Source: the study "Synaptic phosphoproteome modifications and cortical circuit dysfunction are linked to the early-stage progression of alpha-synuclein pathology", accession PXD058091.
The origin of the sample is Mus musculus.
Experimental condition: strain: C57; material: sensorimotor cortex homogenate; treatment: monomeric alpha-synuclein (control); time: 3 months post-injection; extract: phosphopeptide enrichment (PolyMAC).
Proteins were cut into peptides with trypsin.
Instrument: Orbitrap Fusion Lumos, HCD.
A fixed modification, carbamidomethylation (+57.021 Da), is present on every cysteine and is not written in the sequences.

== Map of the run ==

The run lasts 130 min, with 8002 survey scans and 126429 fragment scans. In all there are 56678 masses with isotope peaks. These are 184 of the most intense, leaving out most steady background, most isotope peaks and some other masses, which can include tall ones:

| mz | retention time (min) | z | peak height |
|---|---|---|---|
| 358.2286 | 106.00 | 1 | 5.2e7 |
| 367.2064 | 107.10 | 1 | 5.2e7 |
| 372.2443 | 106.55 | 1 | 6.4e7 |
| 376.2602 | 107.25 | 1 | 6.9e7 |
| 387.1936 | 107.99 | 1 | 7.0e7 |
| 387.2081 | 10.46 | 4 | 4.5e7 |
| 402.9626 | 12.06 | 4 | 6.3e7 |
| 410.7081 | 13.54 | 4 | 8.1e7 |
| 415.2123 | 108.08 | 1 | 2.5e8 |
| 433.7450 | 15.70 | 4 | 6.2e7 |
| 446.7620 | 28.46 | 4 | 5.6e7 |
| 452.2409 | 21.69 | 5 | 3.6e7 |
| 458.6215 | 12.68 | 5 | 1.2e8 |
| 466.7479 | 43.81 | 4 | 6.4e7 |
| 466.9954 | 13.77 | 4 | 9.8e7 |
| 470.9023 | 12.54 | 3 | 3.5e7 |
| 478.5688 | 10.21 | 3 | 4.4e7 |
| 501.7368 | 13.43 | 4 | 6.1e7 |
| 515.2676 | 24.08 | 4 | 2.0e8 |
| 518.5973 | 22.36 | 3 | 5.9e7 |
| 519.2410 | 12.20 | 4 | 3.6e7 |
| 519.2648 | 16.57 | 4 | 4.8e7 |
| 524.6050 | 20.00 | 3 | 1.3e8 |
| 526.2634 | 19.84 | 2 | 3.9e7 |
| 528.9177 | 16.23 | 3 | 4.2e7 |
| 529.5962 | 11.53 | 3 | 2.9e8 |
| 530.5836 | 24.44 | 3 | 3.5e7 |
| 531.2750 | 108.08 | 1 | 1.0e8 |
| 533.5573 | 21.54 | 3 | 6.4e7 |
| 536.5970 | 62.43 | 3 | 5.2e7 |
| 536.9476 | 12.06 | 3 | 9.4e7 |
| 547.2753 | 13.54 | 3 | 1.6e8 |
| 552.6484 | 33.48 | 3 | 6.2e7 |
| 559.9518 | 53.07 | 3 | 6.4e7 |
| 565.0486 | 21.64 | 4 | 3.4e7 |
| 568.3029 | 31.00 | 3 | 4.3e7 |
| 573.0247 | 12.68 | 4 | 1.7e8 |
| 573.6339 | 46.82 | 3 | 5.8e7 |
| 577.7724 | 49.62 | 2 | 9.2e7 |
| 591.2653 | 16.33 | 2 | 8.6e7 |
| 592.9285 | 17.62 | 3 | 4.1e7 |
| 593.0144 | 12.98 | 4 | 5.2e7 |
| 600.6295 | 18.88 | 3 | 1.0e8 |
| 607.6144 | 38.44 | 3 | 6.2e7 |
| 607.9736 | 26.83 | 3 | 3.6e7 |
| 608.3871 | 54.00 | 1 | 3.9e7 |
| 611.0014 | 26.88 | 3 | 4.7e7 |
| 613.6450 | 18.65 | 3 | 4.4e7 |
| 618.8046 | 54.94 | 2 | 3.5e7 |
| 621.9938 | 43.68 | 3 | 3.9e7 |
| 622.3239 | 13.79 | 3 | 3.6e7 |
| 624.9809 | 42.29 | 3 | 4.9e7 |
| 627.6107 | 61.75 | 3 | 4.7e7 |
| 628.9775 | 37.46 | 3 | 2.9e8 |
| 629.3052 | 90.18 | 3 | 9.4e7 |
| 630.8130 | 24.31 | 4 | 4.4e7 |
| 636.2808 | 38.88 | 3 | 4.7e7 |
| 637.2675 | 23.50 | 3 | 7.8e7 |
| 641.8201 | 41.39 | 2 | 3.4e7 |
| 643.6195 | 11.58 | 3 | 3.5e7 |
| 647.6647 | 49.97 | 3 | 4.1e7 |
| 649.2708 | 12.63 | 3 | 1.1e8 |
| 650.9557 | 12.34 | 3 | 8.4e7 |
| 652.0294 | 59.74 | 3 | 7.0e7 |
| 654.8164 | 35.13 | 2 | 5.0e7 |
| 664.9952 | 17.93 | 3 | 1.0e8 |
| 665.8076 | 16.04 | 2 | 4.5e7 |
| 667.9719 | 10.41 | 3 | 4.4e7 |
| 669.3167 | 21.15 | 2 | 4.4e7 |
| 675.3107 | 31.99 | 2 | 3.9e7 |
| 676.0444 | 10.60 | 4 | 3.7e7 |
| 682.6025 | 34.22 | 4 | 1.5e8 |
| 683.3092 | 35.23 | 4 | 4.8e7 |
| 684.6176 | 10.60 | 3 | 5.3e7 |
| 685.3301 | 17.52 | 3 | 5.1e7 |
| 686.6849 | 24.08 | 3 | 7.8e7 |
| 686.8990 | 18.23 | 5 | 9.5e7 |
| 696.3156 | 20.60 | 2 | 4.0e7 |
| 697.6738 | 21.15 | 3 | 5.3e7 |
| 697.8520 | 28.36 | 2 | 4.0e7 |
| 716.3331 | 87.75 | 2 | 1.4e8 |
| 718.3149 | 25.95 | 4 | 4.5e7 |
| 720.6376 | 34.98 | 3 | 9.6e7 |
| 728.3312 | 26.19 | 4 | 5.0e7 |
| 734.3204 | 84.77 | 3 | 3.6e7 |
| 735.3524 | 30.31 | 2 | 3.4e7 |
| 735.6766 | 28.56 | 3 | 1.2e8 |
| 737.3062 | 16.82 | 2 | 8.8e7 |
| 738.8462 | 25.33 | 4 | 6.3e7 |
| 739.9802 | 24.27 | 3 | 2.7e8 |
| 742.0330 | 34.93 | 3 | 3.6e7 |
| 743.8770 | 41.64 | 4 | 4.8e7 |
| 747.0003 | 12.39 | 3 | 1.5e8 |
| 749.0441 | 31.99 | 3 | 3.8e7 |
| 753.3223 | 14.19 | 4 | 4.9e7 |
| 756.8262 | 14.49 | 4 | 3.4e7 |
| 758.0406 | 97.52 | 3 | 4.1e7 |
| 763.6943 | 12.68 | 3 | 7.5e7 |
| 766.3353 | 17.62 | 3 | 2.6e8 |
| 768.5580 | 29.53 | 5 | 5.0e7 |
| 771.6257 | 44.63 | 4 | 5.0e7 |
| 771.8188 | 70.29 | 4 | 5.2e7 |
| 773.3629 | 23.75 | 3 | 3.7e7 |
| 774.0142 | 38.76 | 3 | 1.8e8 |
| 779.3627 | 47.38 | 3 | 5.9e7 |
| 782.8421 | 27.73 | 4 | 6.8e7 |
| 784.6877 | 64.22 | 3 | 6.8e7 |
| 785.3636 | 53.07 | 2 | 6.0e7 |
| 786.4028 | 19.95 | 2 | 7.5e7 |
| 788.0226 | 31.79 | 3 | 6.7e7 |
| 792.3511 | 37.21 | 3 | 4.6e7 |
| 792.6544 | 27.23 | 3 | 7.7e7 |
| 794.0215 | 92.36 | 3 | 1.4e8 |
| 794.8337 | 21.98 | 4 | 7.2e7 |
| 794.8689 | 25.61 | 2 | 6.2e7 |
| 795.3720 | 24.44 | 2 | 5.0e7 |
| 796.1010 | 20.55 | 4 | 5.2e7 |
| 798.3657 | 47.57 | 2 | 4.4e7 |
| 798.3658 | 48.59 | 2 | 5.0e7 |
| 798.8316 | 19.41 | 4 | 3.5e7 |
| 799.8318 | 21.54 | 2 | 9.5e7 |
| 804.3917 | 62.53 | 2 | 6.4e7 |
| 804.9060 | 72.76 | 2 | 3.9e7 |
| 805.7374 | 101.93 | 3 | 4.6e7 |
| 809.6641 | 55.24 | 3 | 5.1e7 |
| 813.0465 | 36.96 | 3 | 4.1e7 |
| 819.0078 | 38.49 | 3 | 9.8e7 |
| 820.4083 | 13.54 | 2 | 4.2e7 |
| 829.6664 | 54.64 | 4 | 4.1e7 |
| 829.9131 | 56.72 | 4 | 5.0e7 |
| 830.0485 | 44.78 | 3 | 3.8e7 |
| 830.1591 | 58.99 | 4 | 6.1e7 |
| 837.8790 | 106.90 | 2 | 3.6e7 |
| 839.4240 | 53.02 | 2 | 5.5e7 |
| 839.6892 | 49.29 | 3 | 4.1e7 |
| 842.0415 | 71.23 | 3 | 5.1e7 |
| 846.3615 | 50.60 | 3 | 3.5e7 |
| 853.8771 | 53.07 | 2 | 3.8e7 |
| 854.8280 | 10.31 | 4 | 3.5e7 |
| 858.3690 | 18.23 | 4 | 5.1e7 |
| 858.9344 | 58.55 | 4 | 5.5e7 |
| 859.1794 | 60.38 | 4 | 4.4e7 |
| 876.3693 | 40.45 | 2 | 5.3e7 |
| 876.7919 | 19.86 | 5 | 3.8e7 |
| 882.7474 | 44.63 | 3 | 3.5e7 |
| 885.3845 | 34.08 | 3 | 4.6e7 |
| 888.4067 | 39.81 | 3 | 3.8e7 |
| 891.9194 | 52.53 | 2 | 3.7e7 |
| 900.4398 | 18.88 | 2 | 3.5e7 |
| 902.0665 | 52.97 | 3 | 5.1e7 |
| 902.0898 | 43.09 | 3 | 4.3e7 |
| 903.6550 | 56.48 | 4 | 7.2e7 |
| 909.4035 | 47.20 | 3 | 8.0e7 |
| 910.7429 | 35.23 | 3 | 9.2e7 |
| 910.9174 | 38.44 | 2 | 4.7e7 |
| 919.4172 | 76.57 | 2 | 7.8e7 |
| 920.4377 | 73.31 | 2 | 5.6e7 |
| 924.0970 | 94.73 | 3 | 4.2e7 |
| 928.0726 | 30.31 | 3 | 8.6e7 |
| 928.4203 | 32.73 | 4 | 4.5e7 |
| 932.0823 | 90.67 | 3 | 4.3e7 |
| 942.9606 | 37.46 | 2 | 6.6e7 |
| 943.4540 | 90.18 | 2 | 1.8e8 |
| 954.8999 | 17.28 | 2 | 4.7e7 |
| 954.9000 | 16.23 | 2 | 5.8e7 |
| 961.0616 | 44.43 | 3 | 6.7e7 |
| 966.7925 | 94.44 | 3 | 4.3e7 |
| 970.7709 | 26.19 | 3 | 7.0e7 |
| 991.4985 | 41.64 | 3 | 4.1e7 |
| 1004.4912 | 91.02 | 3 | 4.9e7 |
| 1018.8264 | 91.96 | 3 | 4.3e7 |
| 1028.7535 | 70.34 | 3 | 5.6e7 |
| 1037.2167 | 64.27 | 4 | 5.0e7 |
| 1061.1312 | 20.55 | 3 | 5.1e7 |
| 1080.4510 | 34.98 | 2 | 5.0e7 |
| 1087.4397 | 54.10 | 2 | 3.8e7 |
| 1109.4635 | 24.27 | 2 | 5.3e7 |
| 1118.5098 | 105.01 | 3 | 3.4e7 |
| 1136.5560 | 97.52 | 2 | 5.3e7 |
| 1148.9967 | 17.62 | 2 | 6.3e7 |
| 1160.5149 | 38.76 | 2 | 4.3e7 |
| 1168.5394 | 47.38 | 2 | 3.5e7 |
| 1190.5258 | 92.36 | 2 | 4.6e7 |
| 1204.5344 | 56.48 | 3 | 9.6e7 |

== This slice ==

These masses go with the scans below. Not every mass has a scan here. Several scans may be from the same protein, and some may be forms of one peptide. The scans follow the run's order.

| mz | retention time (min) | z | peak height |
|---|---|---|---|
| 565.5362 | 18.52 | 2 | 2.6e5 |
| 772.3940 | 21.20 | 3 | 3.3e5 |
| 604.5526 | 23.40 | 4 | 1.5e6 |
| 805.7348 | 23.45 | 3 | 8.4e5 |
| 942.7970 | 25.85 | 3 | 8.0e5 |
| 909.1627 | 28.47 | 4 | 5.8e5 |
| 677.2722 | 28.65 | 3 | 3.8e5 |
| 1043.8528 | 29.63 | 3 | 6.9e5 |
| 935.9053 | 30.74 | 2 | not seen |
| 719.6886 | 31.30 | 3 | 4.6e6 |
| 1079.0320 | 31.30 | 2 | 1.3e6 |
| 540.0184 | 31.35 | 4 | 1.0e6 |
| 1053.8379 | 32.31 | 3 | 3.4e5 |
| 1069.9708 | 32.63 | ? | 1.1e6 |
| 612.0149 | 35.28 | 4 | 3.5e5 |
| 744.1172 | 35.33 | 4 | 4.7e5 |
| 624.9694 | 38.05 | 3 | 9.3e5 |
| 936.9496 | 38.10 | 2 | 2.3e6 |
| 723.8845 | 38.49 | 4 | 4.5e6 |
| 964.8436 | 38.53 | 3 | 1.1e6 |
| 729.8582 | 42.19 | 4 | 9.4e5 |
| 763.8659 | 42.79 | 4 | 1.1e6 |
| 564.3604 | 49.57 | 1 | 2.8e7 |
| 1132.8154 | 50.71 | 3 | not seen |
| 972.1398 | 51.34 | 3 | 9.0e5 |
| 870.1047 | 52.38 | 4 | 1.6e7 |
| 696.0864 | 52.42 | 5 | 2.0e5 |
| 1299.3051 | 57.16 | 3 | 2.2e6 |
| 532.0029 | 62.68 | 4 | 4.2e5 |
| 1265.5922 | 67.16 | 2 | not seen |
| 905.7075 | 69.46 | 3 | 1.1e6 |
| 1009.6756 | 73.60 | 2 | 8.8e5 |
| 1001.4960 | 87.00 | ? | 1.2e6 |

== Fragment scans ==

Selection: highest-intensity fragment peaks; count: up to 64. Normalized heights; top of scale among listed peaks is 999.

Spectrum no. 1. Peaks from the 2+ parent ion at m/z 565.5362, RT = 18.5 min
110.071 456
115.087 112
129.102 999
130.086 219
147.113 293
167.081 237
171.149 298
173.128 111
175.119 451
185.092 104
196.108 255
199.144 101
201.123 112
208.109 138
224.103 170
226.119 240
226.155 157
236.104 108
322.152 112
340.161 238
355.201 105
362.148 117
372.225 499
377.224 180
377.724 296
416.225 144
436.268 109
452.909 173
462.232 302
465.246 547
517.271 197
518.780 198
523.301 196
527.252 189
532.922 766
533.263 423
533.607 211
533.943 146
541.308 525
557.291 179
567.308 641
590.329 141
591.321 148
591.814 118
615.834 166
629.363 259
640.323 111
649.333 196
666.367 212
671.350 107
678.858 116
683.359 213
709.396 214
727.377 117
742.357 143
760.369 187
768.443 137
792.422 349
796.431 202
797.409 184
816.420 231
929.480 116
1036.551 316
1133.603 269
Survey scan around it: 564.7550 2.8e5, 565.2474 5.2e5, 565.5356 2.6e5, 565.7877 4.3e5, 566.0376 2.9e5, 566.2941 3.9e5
ID: no peptide assigned
Seems to contain ions of: TTHYGSLPQK [z=2] - y1 147.11, b3 340.16, y3 372.23, y6 629.36, y7 792.42, y8 929.48

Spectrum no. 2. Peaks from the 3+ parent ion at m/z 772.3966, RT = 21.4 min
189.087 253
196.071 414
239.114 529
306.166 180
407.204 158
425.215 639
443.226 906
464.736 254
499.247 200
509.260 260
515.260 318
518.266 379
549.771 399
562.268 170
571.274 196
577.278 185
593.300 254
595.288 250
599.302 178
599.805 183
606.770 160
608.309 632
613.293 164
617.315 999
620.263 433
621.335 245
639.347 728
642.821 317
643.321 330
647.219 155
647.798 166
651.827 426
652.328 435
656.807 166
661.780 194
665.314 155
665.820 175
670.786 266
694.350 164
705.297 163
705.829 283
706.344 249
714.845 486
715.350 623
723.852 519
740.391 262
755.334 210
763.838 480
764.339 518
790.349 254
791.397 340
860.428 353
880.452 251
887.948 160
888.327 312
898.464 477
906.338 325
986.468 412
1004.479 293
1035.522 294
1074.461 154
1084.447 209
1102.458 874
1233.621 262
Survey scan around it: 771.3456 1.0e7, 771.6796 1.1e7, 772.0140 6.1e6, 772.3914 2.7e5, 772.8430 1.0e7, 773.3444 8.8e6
ID: AAIQEGSVLASSTATPEAAPGATSK (possible) or SRSPSPSPLPSPSPGSGPSAGPRR (unlikely)
More than one sequence is compatible with the scan.
Peak annotations, taking the likeliest candidate:
y10(2+) 464.74
y11(2+) 515.26
y16(2+) 723.85
y9-H2O(2+) 407.20
y16-H2O(2+) 714.85
y16-NH3(2+) 715.35

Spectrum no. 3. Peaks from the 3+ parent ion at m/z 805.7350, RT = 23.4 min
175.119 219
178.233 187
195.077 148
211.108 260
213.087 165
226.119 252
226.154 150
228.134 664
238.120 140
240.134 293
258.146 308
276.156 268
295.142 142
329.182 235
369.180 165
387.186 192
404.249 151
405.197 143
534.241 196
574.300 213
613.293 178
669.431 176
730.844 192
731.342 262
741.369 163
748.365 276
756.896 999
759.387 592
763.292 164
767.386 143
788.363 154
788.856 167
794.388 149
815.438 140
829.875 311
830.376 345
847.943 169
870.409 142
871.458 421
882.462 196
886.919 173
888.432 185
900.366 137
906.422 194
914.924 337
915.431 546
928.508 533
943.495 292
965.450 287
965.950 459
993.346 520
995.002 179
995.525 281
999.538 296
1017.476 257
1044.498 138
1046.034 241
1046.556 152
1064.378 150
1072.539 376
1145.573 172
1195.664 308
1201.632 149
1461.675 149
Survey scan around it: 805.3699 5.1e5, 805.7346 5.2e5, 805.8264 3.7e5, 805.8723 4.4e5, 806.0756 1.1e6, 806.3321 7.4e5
ID: VQTPQS[+79.9663]PHQHPVAPGAIADKEK (probable)
Peak annotations:
y2 276.16
y3 404.25
y9 928.51
y10 999.54
y12 1195.66
y16(2+) 847.94
b2 228.13
b3 329.18
y2-H2O 258.15
y17-H3PO4(2+) 882.46
y19-H3PO4(2+) 995.00
b2-NH3 211.11
internal APG 226.12

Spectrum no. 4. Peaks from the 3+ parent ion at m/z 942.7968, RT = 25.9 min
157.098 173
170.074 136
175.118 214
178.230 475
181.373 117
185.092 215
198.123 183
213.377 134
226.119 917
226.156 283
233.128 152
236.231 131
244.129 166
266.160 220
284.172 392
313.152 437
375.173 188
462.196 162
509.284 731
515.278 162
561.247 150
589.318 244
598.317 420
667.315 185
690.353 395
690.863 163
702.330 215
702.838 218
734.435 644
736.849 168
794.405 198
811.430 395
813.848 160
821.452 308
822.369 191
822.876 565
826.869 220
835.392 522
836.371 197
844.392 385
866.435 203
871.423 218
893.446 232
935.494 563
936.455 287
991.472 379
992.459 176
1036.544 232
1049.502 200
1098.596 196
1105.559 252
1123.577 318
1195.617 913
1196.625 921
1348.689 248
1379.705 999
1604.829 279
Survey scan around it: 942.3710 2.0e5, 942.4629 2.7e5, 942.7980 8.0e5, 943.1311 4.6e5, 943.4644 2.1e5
ID: AVKDTLS[+79.9663]NPQSPQPSPYNSPKPQHK isolated at M+1 (likely) or AVKDTLSNPQS[+79.9663]PQPSPYNSPKPQHK isolated at M+1 (unlikely) or AVKDT[+79.9663]LSNPQSPQPSPYNSPKPQHK isolated at M+1 (unlikely)
The fragments leave the site open.
Peak annotations, taking the likeliest candidate:
y2 284.17
y4 509.28
y6 734.44
y7 821.45
y8 935.49
y10 1195.62
y10(2+) 598.32
y12 1379.71
y12(2+) 690.35
y14 1604.83
b5 515.28
y2-H2O 266.16
y10-H2O(2+) 589.32
y14-NH3(2+) 794.41
b8-H3PO4 811.43
b10-H3PO4 1036.54
b11-H3PO4 1123.58
b13-H3PO4 1348.69
prec-H2O(3+) 936.46
internal SP-CO 157.10
internal SP 185.09
internal PQ-CO 198.12
internal PQ 226.12
internal PK 226.16
internal KD 244.13
internal PQS 313.15
internal SPYN 462.20
y10+i 1196.63

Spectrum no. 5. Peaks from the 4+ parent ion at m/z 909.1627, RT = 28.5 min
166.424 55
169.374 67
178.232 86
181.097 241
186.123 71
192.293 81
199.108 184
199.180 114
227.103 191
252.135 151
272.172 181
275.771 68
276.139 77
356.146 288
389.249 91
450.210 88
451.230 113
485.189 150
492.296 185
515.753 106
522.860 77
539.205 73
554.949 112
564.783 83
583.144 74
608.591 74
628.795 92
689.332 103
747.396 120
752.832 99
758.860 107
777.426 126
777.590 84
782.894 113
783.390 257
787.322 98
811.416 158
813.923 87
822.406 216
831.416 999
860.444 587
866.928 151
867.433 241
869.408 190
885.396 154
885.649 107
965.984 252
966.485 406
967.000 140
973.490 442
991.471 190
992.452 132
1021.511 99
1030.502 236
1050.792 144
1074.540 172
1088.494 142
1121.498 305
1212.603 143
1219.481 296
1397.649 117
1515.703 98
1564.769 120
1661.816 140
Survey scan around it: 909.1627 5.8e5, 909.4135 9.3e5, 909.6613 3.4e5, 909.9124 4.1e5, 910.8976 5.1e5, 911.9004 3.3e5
ID: LLQHPSTCS[+79.9663]DPEEEPTAPPAGQHTPETQEGGKK (likely) or LLQHPS[+79.9663]TCSDPEEEPTAPPAGQHTPETQEGGKK (unlikely) or LLQHPST[+79.9663]CSDPEEEPTAPPAGQHTPETQEGGKK (unlikely)
The fragments leave the site open.
Peak annotations, taking the likeliest candidate:
y4 389.25
y7 747.40
y9 973.49
y10 1074.54
y15 1564.77
y15(2+) 782.89
y16 1661.82
y16(2+) 831.42
y17(2+) 866.93
y19(2+) 965.98
y20(2+) 1030.50
b4 492.30
b7 777.43
b10 1219.48
y16-H2O(2+) 822.41
y20-H2O(2+) 1021.51
b10-H3PO4 1121.50
a2 199.18
internal PEE 356.15
internal QHPS 450.21
internal PPAGQ 451.23
internal PEEE 485.19
y17(2+)+i 867.43
y19(2+)+i 966.49

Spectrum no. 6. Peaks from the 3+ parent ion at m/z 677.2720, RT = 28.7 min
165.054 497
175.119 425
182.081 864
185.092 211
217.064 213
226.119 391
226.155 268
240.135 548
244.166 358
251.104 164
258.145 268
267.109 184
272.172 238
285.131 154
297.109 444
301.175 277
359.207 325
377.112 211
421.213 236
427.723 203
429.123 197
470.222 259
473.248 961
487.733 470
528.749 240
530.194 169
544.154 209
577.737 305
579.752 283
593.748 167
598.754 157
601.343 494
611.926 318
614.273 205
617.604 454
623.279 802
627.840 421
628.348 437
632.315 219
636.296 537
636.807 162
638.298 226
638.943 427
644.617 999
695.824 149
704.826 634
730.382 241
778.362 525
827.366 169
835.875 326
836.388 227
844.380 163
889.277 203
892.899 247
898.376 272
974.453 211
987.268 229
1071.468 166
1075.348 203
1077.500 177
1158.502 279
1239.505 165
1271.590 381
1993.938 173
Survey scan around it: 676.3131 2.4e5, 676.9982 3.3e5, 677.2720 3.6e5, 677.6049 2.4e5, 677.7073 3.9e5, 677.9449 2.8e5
ID: M[+15.9949]NDFHIS[+79.9663]DDEEKNSPR (confident)
Peak annotations:
y1 175.12
y2 272.17
y3 359.21
y4 473.25
y5 601.34
y5(2+) 301.18
y6 730.38
y8 974.45
y8(2+) 487.73
b3 377.11
y7-H2O(2+) 421.21
y9-H2O 1071.47
y10-H3PO4 1158.50
y10-H3PO4(2+) 579.75
y11-H3PO4 1271.59
y11-H3PO4(2+) 636.30
y12-H3PO4(2+) 704.83
y13-H3PO4(2+) 778.36
y14-H3PO4(2+) 835.88
y15-H3PO4(2+) 892.90
prec-H3PO4(3+) 644.62
internal SP 185.09
internal EK-H2O 240.14
internal EK 258.15

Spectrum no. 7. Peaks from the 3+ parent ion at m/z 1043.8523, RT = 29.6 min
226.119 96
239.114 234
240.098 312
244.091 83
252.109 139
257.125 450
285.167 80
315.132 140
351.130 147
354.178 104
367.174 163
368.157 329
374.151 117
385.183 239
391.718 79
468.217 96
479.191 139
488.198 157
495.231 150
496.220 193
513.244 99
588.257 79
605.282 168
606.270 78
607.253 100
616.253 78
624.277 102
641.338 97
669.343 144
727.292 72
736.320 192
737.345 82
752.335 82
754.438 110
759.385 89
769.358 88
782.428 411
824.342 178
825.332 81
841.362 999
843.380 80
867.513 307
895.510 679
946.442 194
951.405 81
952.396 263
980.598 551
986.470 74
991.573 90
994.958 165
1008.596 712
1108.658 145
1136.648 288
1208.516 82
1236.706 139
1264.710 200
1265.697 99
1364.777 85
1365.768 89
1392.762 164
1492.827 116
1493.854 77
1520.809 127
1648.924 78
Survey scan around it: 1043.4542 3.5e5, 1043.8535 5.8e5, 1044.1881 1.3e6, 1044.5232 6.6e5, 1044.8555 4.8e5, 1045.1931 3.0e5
ID: RQQQQLLIQQQQQQQQQQPQQNHMS (confident)
Peak annotations:
y3 374.15
y4 488.20
y5 616.25
y7 841.36
b2 285.17
b5 669.34
b6 782.43
b6(2+) 391.72
b7 895.51
b8 1008.60
b9 1136.65
b10 1264.71
b11 1392.76
y6-NH3 727.29
y7-NH3 824.34
y8-H2O 951.41
y8-NH3 952.40
y10-NH3 1208.52
b8-NH3 991.57
a6 754.44
a7 867.51
a8 980.60
a9 1108.66
a11 1364.78
internal QP 226.12
internal NH 252.11
internal QQ 257.13
internal QQP 354.18
internal QQQ 385.18
internal PQQN 468.22
internal QQQQ 513.24
internal PQQNH 605.28
internal PQQNHM 736.32

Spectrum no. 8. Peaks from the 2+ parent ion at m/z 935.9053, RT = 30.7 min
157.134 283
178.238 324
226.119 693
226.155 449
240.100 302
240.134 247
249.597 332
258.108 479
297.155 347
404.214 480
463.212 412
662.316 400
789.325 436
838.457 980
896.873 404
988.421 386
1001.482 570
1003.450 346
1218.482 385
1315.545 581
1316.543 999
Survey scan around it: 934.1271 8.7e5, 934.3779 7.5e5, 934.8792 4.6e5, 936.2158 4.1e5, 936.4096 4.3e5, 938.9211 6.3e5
ID: ALEQNPDDAQYYCQR (probable)
Peak annotations:
y3 463.21
y5 789.33
y7 988.42
y9 1218.48
y10 1315.55
a2 157.13

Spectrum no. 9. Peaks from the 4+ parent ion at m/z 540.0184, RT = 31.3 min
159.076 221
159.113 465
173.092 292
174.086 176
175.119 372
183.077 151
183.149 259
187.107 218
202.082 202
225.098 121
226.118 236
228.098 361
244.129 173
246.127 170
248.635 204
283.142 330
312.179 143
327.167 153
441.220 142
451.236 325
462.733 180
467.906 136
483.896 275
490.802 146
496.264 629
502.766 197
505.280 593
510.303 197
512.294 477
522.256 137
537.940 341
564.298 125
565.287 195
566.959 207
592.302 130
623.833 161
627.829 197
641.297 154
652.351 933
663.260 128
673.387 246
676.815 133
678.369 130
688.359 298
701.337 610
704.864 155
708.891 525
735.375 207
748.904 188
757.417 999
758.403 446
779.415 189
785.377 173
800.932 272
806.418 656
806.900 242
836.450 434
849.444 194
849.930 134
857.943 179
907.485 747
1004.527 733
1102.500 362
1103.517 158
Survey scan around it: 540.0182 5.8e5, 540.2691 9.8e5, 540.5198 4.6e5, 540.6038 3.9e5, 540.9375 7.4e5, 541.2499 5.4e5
ID: ASSVNSPLGNKPQTLS[+79.9663]PSHR (confident)
Peak annotations:
y1 175.12
y2 312.18
y4 496.26
y4(2+) 248.64
y5 663.26
y9 1102.50
y12(2+) 701.34
y14(2+) 806.42
y14(3+) 537.94
y15(2+) 849.93
y15(3+) 566.96
y19(4+) 522.26
b2 159.08
y5-H3PO4 565.29
y5-H3PO4(2+) 283.14
y6-H3PO4 678.37
y7-H3PO4 779.42
y8-H3PO4 907.49
y9-H3PO4 1004.53
y9-H3PO4(2+) 502.77
y11-H3PO4(2+) 623.83
y12-H3PO4(2+) 652.35
y13-H3PO4(2+) 708.89
y14-H3PO4(2+) 757.42
y15-H3PO4(2+) 800.93
y16-H3PO4(2+) 857.94
b3-H2O 228.10
b4-H2O 327.17
internal SV-CO 159.11
internal NS-CO 174.09
internal SV 187.11
internal NS 202.08
internal SH 225.10
internal PQ 226.12
internal PLGNK 510.30

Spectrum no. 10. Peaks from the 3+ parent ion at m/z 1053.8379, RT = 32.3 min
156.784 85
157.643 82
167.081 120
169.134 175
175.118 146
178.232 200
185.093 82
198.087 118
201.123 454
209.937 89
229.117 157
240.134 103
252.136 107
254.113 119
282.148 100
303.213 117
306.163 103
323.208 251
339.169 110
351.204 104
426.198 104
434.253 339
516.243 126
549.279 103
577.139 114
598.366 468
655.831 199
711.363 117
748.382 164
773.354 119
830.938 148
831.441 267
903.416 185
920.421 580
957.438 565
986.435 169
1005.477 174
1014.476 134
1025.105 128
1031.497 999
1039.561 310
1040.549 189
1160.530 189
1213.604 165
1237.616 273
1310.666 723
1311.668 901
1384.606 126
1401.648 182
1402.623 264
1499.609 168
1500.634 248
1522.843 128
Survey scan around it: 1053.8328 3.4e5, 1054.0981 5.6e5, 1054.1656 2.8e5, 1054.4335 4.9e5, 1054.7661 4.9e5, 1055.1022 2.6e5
ID: YGGSVGSRSS[+79.9663]PPATDPGPVPSSPSQEPPTKR (possible) or YGGS[+79.9663]VGSRSSPPATDPGPVPSSPSQEPPTKR (unlikely) or YGGSVGSRS[+79.9663]SPPATDPGPVPSSPSQEPPTKR (unlikely) or YGGSVGS[+79.9663]RSSPPATDPGPVPSSPSQEPPTKR (unlikely)
The fragments leave the site open.
Peak annotations, taking the likeliest candidate:
y1 175.12
y2 303.21
y5 598.37
y9 1039.56
y11 1213.60
y12 1310.67
y12(2+) 655.83
y16(2+) 830.94
b9(2+) 426.20
b14 1384.61
b15 1499.61
b10-H3PO4 920.42
b15-H3PO4 1401.65
internal PGPV 351.20
y16(2+)+i 831.44
y12+i 1311.67

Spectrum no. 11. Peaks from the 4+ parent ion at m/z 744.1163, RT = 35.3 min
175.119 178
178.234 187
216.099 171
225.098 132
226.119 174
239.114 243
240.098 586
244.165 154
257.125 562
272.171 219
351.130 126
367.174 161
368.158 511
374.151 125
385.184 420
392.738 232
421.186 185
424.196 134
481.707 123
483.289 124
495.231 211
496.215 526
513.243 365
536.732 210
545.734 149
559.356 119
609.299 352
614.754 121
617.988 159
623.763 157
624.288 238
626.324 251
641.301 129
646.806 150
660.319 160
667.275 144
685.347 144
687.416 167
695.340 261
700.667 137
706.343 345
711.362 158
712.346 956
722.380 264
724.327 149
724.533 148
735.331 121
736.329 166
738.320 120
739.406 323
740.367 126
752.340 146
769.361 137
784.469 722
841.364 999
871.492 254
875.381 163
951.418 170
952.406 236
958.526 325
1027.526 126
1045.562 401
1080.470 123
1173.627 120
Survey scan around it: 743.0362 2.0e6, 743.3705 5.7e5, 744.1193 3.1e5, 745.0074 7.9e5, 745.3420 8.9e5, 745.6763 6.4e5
Against scan 7, the neutral mass is about 156.10 Da lighter. Shared peaks include scan 7's y3 and y7. Shifted by that mass: that scan's b5 to 513.24 (b4 here), b6 to 626.32 (b5 here), b7 to 739.41 (b6 here).
ID: QQQQLLIQQQQQQQQQQPQQNHMS (probable)
Peak annotations:
y3 374.15
y7 841.36
y7(2+) 421.19
b2 257.13
b3 385.18
b4 513.24
b5 626.32
b6 739.41
y8-H2O 951.42
y8-NH3 952.41
b2-H2O 239.11
b2-NH3 240.10
b3-H2O 367.17
b3-NH3 368.16
b4-H2O 495.23
b4-NH3 496.22
b5-NH3 609.30
b6-NH3 722.38
internal QP 226.12

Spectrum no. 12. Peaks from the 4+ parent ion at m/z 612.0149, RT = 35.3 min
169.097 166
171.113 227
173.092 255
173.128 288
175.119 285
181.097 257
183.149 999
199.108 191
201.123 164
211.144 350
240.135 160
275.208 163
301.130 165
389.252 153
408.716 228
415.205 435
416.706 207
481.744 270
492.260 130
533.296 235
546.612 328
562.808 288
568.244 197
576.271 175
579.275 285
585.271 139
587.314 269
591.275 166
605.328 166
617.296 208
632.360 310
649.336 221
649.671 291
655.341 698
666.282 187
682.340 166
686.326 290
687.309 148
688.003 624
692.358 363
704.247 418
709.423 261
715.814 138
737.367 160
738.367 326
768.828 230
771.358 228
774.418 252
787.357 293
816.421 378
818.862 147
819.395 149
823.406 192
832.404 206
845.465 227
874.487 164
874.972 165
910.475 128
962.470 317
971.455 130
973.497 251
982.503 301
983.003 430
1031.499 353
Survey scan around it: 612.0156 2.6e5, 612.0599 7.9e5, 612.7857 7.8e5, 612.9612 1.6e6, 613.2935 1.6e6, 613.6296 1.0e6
ID: YHCENPASCRS[+79.9663]PTLSTDTLR (possible) or YHCENPASCRSPT[+79.9663]LSTDTLR (unlikely) or YHCENPAS[+79.9663]CRSPTLSTDTLR (unlikely)
The fragments leave the site open.
Peak annotations, taking the likeliest candidate:
y1 175.12
y3 389.25
y5 605.33
y6 692.36
y13(2+) 787.36
b2 301.13
b5 704.25
y5-H2O 587.31
y13-H3PO4(2+) 738.37

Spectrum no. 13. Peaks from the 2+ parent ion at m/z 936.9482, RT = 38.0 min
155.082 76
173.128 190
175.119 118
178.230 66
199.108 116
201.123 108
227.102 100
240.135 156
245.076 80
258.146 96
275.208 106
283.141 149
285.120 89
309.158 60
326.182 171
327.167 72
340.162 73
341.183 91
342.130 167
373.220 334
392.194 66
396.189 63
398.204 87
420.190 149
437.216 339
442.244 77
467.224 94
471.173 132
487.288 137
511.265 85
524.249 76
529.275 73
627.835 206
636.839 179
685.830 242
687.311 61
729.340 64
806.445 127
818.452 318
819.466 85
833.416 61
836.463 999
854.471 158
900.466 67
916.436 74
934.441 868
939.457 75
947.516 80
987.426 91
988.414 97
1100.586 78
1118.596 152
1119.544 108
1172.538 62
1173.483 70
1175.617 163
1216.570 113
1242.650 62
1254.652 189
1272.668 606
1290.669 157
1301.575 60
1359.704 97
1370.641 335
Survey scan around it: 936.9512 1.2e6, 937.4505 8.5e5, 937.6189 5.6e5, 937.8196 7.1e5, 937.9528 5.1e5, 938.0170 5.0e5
ID: SIGSASPGPGQPPLSS[+79.9663]PTR (probable)
Peak annotations:
y1 175.12
y3 373.22
y8 934.44
y11 1216.57
y13 1370.64
y13(2+) 685.83
y14(2+) 729.34
b2 201.12
b3 258.15
b11 939.46
y4-H3PO4 442.24
y5-H3PO4 529.28
y8-H3PO4 836.46
y8-H2O 916.44
y10-H3PO4(2+) 511.27
y11-H3PO4 1118.60
y12-H3PO4 1175.62
y13-H3PO4 1272.67
y13-H3PO4(2+) 636.84
y14-H3PO4 1359.70
b3-H2O 240.14
b4-H2O 327.17
b5-H2O 398.20
a2 173.13
internal PG 155.08
internal PT 199.11
internal PGQ 283.14
internal PGPG 309.16
internal GPGQ 340.16
internal PGPGQ 437.22

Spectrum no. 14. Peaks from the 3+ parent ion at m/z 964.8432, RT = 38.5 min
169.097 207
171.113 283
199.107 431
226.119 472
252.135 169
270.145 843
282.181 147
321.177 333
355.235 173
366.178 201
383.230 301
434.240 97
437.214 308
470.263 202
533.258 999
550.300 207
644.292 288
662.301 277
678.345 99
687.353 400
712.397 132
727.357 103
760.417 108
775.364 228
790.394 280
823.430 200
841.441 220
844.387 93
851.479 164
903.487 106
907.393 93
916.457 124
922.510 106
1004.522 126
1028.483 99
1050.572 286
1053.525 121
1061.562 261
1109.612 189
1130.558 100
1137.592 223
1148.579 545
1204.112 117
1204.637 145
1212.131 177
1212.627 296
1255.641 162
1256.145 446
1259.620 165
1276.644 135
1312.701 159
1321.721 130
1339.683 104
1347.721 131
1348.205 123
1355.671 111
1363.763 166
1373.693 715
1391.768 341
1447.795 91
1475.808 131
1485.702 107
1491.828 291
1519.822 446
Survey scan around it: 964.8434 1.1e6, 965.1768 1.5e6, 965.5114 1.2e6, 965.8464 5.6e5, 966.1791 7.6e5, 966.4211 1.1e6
ID: TPALSPQRPLTTQQPQSGTLKEPDSSK (confident)
Peak annotations:
y3 321.18
y5 533.26
y6 662.30
y7 790.39
y8 903.49
y9 1004.52
y10 1061.56
y11 1148.58
y12 1276.64
y13 1373.69
y13(2+) 687.35
y17(2+) 916.46
y22(2+) 1212.13
y23(2+) 1255.64
y25(2+) 1347.72
b2 199.11
b3 270.15
b4 383.23
b5 470.26
b8 851.48
b13 1391.77
b14 1519.82
b14(2+) 760.42
y6-H2O 644.29
y11-H2O 1130.56
y12-NH3 1259.62
y13-H2O 1355.67
b3-H2O 252.14
b7-NH3 678.35
a2 171.11
a4 355.24
a14 1491.83
internal PA 169.10
internal PQ 226.12
internal PAL 282.18
y22(2+)+i 1212.63
y23(2+)+i 1256.15

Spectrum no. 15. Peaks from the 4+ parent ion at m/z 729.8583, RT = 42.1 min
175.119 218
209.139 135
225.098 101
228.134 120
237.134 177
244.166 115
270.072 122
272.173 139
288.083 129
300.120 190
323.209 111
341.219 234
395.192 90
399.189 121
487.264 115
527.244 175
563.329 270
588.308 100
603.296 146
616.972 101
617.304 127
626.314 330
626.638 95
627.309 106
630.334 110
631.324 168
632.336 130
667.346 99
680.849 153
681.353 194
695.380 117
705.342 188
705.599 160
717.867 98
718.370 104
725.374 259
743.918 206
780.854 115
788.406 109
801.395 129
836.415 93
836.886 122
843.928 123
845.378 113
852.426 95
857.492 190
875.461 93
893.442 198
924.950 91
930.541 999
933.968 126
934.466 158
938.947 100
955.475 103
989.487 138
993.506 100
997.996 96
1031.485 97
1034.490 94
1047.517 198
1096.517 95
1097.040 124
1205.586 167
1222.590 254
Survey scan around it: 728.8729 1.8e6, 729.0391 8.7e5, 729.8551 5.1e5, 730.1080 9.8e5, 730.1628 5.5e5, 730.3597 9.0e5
ID: VPSDVQVVQYQELKPDHSHS[+79.9663]PYKR (likely) or VPSDVQVVQYQELKPDHS[+79.9663]HSPYKR (unlikely)
The fragments leave the site open.
Peak annotations, taking the likeliest candidate:
y1 175.12
y4 563.33
y17(2+) 1096.52
b4 399.19
b6 626.31
y8-H3PO4 993.51
y10-H3PO4 1205.59
y10-H3PO4(2+) 603.30
y11-H3PO4(2+) 667.35
y13-H3PO4(2+) 788.41
y14-H3PO4(2+) 852.43
y15-H3PO4(2+) 933.97
y16-H3PO4(2+) 998.00
internal PSD 300.12
internal PSDVQ 527.24
y15-H3PO4(2+)+i 934.47

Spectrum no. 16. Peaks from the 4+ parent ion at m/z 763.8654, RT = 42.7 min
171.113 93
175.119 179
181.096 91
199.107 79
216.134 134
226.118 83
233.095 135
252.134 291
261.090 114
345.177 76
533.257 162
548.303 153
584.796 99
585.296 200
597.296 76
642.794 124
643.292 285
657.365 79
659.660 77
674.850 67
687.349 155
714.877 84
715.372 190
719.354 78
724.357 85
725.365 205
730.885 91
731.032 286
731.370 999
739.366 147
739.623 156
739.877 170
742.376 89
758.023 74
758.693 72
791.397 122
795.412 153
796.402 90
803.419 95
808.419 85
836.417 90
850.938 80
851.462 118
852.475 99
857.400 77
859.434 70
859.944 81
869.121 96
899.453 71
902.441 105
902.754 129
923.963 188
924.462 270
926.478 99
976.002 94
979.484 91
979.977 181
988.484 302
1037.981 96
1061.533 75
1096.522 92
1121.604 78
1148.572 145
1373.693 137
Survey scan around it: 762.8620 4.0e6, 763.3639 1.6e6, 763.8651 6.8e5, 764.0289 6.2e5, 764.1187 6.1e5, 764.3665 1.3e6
ID: T[+79.9663]PALS[+79.9663]PQRPLTTQQPQSGTLKEPDSSK (possible) or TPALS[+79.9663]PQRPLT[+79.9663]TQQPQSGTLKEPDSSK (unlikely) or TPALS[+79.9663]PQRPLTT[+79.9663]QQPQSGTLKEPDSSK (unlikely) or TPALSPQRPLT[+79.9663]T[+79.9663]QQPQSGTLKEPDSSK (unlikely)
The fragments leave the site open.
Peak annotations, taking the likeliest candidate:
y5 533.26
y10 1061.53
y11 1148.57
y13 1373.69
y13(2+) 687.35
y22(3+) 808.42
y2-H2O 216.13
y14-H2O(2+) 742.38
b2-H3PO4 181.10
b3-H3PO4 252.13
b14-H3PO4(2+) 791.40
prec-H3PO4(4+) 739.37
prec-H3PO4(4+)+i 739.62
prec-H3PO4(4+)+2i 739.88

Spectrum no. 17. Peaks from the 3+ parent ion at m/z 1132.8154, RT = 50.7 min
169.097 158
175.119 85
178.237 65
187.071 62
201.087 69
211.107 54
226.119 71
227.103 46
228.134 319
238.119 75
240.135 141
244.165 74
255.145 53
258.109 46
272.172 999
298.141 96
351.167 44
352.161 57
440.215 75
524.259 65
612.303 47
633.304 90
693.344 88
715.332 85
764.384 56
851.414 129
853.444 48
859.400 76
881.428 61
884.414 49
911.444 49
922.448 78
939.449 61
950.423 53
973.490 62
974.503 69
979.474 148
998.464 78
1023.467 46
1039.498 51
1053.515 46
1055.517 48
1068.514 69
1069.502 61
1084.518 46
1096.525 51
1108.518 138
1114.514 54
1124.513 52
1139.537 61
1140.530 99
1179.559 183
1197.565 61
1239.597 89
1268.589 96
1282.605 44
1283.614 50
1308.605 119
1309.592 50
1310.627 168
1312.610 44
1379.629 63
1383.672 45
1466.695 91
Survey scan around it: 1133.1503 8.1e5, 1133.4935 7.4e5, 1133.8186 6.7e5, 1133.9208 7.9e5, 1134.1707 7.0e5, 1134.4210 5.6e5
ID: VQIPVSHPDPEPVS[+79.9663]DNEDDSYDEEVHDPR (unlikely) or VQIPVS[+79.9663]HPDPEPVSDNEDDSYDEEVHDPR (unlikely) or VQIPVSHPDPEPVSDNEDDS[+79.9663]YDEEVHDPR (unlikely) or VQIPVSHPDPEPVSDNEDDSY[+79.9663]DEEVHDPR (unlikely)
The fragments leave the site open.
Peak annotations, taking the likeliest candidate:
y1 175.12
y2 272.17
y4 524.26
b2 228.13
y2-NH3 255.15
b2-NH3 211.11
internal VHD 352.16
internal PVSHPD 633.30

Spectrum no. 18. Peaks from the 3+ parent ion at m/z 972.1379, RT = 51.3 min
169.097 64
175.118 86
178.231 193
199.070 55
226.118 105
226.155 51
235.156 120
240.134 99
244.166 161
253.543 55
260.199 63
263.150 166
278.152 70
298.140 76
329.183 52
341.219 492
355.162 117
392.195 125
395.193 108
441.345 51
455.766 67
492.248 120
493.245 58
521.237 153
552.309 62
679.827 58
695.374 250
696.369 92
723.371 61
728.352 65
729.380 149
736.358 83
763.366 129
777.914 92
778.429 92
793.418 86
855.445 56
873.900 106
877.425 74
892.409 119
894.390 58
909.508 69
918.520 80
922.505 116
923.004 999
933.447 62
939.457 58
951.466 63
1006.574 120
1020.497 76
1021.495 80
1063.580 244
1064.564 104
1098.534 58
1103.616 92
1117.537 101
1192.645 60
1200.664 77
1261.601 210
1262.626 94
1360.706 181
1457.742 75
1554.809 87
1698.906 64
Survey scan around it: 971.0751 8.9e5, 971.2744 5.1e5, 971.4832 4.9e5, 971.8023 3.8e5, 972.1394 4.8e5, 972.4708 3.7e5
ID: S[+79.9663]KGSLEITESQSADAEPPPPPKPDLSR isolated at M+1 (unlikely) or SKGS[+79.9663]LEITESQSADAEPPPPPKPDLSR isolated at M+1 (unlikely) or SKGSLEITESQS[+79.9663]ADAEPPPPPKPDLSR isolated at M+1 (unlikely) or SKGSLEITES[+79.9663]QSADAEPPPPPKPDLSR isolated at M+1 (unlikely)
The fragments leave the site open.
Peak annotations, taking the likeliest candidate:
y1 175.12
y8 909.51
y10 1103.62
y10(2+) 552.31
y11 1200.66

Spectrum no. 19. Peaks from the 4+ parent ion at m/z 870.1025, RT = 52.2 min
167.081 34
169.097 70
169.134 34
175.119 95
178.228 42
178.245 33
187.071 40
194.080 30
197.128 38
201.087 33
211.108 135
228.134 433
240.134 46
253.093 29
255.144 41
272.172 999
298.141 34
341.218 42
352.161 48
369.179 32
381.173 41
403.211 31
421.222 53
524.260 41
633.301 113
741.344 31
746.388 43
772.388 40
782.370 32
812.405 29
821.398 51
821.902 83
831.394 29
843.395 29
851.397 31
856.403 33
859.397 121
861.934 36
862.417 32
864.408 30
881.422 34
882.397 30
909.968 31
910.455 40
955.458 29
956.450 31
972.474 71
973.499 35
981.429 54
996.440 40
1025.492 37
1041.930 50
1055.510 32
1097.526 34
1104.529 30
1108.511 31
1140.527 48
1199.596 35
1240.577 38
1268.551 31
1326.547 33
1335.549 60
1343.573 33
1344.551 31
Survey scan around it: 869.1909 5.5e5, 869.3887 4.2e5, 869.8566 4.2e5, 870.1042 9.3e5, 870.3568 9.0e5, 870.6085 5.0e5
ID: VQIPVSHPDPEPVS[+79.9663]DNEDDS[+79.9663]YDEEVHDPR isolated at M+1 (possible) or VQIPVSHPDPEPVS[+79.9663]DNEDDSY[+79.9663]DEEVHDPR isolated at M+1 (unlikely) or VQIPVSHPDPEPVSDNEDDS[+79.9663]Y[+79.9663]DEEVHDPR isolated at M+1 (unlikely)
The fragments leave the site open.
Peak annotations, taking the likeliest candidate:
y1 175.12
y2 272.17
y4 524.26
y8 996.44
b2 228.13
b3 341.22
b9 973.50
b11 1199.60
y2-NH3 255.14
b2-NH3 211.11
internal PV-CO 169.13
internal PV 197.13
internal HD 253.09
internal VHD 352.16
internal PVSH 421.22
internal PVSHPD 633.30

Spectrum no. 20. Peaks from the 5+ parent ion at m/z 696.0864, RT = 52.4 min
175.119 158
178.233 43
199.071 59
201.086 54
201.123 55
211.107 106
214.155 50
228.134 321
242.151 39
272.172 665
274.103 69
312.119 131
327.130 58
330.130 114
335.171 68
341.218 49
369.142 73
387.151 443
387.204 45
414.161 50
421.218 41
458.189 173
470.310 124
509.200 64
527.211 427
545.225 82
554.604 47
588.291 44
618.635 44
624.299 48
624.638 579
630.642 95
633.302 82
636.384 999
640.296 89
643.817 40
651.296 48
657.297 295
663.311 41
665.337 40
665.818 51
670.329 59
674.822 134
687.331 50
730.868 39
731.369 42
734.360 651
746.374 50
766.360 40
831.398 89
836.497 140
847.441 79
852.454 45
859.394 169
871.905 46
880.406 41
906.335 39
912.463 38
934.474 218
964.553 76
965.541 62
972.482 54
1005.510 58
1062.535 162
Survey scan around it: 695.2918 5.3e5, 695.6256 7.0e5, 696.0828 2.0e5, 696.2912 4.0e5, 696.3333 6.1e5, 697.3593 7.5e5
ID: VQIPVS[+79.9663]HPDPEPVSDNEDDSY[+79.9663]DEEVHDPR (unlikely) or VQIPVS[+79.9663]HPDPEPVS[+79.9663]DNEDDSYDEEVHDPR (unlikely) or VQIPVS[+79.9663]HPDPEPVSDNEDDS[+79.9663]YDEEVHDPR (unlikely) or VQIPVSHPDPEPVS[+79.9663]DNEDDSY[+79.9663]DEEVHDPR (unlikely)
The fragments leave the site open.
Peak annotations, taking the likeliest candidate:
y1 175.12
y2 272.17
b2 228.13
b3 341.22
y6-H2O 734.36
b2-NH3 211.11

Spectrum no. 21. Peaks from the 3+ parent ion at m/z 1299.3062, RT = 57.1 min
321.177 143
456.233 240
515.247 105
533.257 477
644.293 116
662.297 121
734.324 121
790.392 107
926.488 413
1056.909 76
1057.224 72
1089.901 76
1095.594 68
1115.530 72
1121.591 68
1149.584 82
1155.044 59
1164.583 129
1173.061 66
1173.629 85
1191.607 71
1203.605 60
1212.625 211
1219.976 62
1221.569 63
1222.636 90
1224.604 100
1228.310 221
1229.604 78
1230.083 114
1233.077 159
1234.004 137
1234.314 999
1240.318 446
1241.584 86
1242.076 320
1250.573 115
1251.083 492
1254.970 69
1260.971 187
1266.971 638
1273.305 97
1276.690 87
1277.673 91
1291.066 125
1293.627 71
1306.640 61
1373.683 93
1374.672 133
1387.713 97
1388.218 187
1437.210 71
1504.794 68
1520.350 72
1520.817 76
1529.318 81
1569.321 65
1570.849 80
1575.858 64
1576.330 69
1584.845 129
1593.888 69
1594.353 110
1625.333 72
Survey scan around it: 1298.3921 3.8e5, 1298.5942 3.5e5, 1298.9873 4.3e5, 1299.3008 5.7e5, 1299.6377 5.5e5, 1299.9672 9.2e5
ID: MNQLLSRT[+79.9663]PALS[+79.9663]PQRPLTTQQPQSGTLKEPDSSK isolated at M+1 (possible) or MNQLLS[+79.9663]RTPALS[+79.9663]PQRPLTTQQPQSGTLKEPDSSK isolated at M+1 (unlikely)
The fragments leave the site open.
Peak annotations, taking the likeliest candidate:
y3 321.18
y5 533.26
y6 662.30
y7 790.39
y13 1373.68
y5-H2O 515.25
y6-H2O 644.29
y22-NH3(2+) 1203.61
b8-H3PO4 926.49
b12-H3PO4 1374.67
b21-H3PO4(2+) 1212.63

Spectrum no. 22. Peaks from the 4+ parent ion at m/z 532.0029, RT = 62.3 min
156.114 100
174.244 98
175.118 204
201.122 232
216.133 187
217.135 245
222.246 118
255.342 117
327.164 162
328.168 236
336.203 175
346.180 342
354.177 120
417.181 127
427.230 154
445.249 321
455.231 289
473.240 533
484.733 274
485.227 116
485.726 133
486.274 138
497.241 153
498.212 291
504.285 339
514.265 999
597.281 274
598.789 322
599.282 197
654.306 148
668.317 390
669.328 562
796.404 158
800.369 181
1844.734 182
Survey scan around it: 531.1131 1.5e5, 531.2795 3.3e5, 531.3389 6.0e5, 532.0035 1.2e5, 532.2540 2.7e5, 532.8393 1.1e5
ID: VVHAFDMEDLGDKAVYCR (confident)
Peak annotations:
y1 175.12
y3 498.21
y4 597.28
y5 668.32
y6 796.40
y8(2+) 484.73
y10(2+) 598.79
b3 336.20
b6 669.33
b7 800.37
y11-H2O(2+) 654.31

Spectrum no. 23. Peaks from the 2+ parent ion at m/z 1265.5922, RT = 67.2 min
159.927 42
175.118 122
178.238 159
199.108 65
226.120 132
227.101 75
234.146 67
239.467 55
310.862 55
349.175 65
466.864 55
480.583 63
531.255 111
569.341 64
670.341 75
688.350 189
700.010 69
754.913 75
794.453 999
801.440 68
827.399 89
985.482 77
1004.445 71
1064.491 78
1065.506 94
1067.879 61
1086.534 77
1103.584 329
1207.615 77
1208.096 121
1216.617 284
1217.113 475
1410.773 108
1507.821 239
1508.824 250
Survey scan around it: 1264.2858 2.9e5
ID: GAPAPS[+79.9663]PPTS[+79.9663]PPPLPPDPQPSPLR (likely) or GAPAPS[+79.9663]PPT[+79.9663]SPPPLPPDPQPSPLR (unlikely)
The fragments leave the site open.
Peak annotations, taking the likeliest candidate:
y1 175.12
y5 569.34
y7 794.45
y10 1103.58
y13 1410.77
y14 1507.82
y18(2+) 985.48
b3 226.12
prec-H3PO4(2+) 1216.62
internal PT 199.11
prec-H3PO4(2+)+i 1217.11
y14+i 1508.82

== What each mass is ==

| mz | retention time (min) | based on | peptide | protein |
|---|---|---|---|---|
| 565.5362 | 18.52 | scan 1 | unlabelled | - |
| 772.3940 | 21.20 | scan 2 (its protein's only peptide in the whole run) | AAIQEGSVLASSTATPEAAPGATSK (uncertain) | Spdye4c, if the peptide is right (rests on one peptide) |
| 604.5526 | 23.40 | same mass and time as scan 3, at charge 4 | VQTPQS[+79.9663]PHQHPVAPGAIADKEK | Iqsec3 |
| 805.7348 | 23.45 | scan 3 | VQTPQS[+79.9663]PHQHPVAPGAIADKEK | Iqsec3 |
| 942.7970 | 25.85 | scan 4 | AVKDTLS[+79.9663]NPQSPQPSPYNSPKPQHK isolated at M+1 (site uncertain) | Nedd4l |
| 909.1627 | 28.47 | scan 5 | LLQHPSTCS[+79.9663]DPEEEPTAPPAGQHTPETQEGGKK (site uncertain) | Abl2 |
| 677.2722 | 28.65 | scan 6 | M[+15.9949]NDFHIS[+79.9663]DDEEKNSPR | Map9 |
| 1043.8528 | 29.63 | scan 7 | RQQQQLLIQQQQQQQQQQPQQNHMS | Lin7a |
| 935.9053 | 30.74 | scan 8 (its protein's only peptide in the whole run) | ALEQNPDDAQYYCQR | Sugt1 (rests on one peptide) |
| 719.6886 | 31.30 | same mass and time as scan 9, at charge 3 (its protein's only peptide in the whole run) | ASSVNSPLGNKPQTLS[+79.9663]PSHR | Zc2hc1a (rests on one peptide) |
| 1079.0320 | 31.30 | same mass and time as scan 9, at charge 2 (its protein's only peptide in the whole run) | ASSVNSPLGNKPQTLS[+79.9663]PSHR | Zc2hc1a (rests on one peptide) |
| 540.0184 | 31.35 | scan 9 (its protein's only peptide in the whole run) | ASSVNSPLGNKPQTLS[+79.9663]PSHR | Zc2hc1a (rests on one peptide) |
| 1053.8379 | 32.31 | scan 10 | YGGSVGSRSS[+79.9663]PPATDPGPVPSSPSQEPPTKR (site uncertain) | Ubxn1 |
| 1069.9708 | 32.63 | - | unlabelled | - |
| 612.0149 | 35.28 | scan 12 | YHCENPASCRS[+79.9663]PTLSTDTLR (site uncertain) | Iqsec3 |
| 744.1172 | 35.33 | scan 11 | QQQQLLIQQQQQQQQQQPQQNHMS | Lin7a |
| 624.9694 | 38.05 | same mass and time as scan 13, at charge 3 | SIGSASPGPGQPPLSS[+79.9663]PTR | Zdhhc5 |
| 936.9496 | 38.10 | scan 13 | SIGSASPGPGQPPLSS[+79.9663]PTR | Zdhhc5 |
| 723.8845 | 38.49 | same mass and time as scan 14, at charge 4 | TPALSPQRPLTTQQPQSGTLKEPDSSK | Syn2 |
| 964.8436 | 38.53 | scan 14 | TPALSPQRPLTTQQPQSGTLKEPDSSK | Syn2 |
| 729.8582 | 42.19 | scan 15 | VPSDVQVVQYQELKPDHSHS[+79.9663]PYKR (site uncertain) | Mctp1 |
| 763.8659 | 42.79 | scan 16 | T[+79.9663]PALS[+79.9663]PQRPLTTQQPQSGTLKEPDSSK (only a guess) | Syn2, if the peptide is right |
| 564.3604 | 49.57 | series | likely an ethoxylated polymer, in a series 44.026 Da apart in neutral mass | - |
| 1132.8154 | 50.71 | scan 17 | VQIPVSHPDPEPVS[+79.9663]DNEDDSYDEEVHDPR (only a guess) | Tjp1, if the peptide is right |
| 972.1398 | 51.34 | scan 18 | S[+79.9663]KGSLEITESQSADAEPPPPPKPDLSR isolated at M+1 (only a guess) | Zdhhc5, if the peptide is right |
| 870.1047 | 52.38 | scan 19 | VQIPVSHPDPEPVS[+79.9663]DNEDDS[+79.9663]YDEEVHDPR isolated at M+1 (only a guess) | Tjp1, if the peptide is right |
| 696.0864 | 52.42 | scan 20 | VQIPVS[+79.9663]HPDPEPVSDNEDDSY[+79.9663]DEEVHDPR (only a guess) | Tjp1, if the peptide is right |
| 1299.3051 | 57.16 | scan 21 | MNQLLSRT[+79.9663]PALS[+79.9663]PQRPLTTQQPQSGTLKEPDSSK isolated at M+1 (only a guess) | Syn2, if the peptide is right |
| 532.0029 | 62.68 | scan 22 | VVHAFDMEDLGDKAVYCR | Cisd1 |
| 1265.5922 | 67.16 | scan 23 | GAPAPS[+79.9663]PPTS[+79.9663]PPPLPPDPQPSPLR (site uncertain) | Iqsec3 |
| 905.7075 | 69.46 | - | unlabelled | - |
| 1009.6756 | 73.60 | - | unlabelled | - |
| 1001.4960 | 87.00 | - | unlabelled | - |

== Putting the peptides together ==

- Scans 3, 12 and 23: 3 peptides of IQ motif and SEC7 domain-containing protein 3 (Iqsec3, Q3TES0). These scans cover residues 127-148, 636-655 and 1063-1086 of its 1195 residues.
- Scans 7 and 11: 2 peptides of Protein lin-7 homolog A (Lin7a, Q8JZS0). These scans cover residues 209-233 of its 233 residues.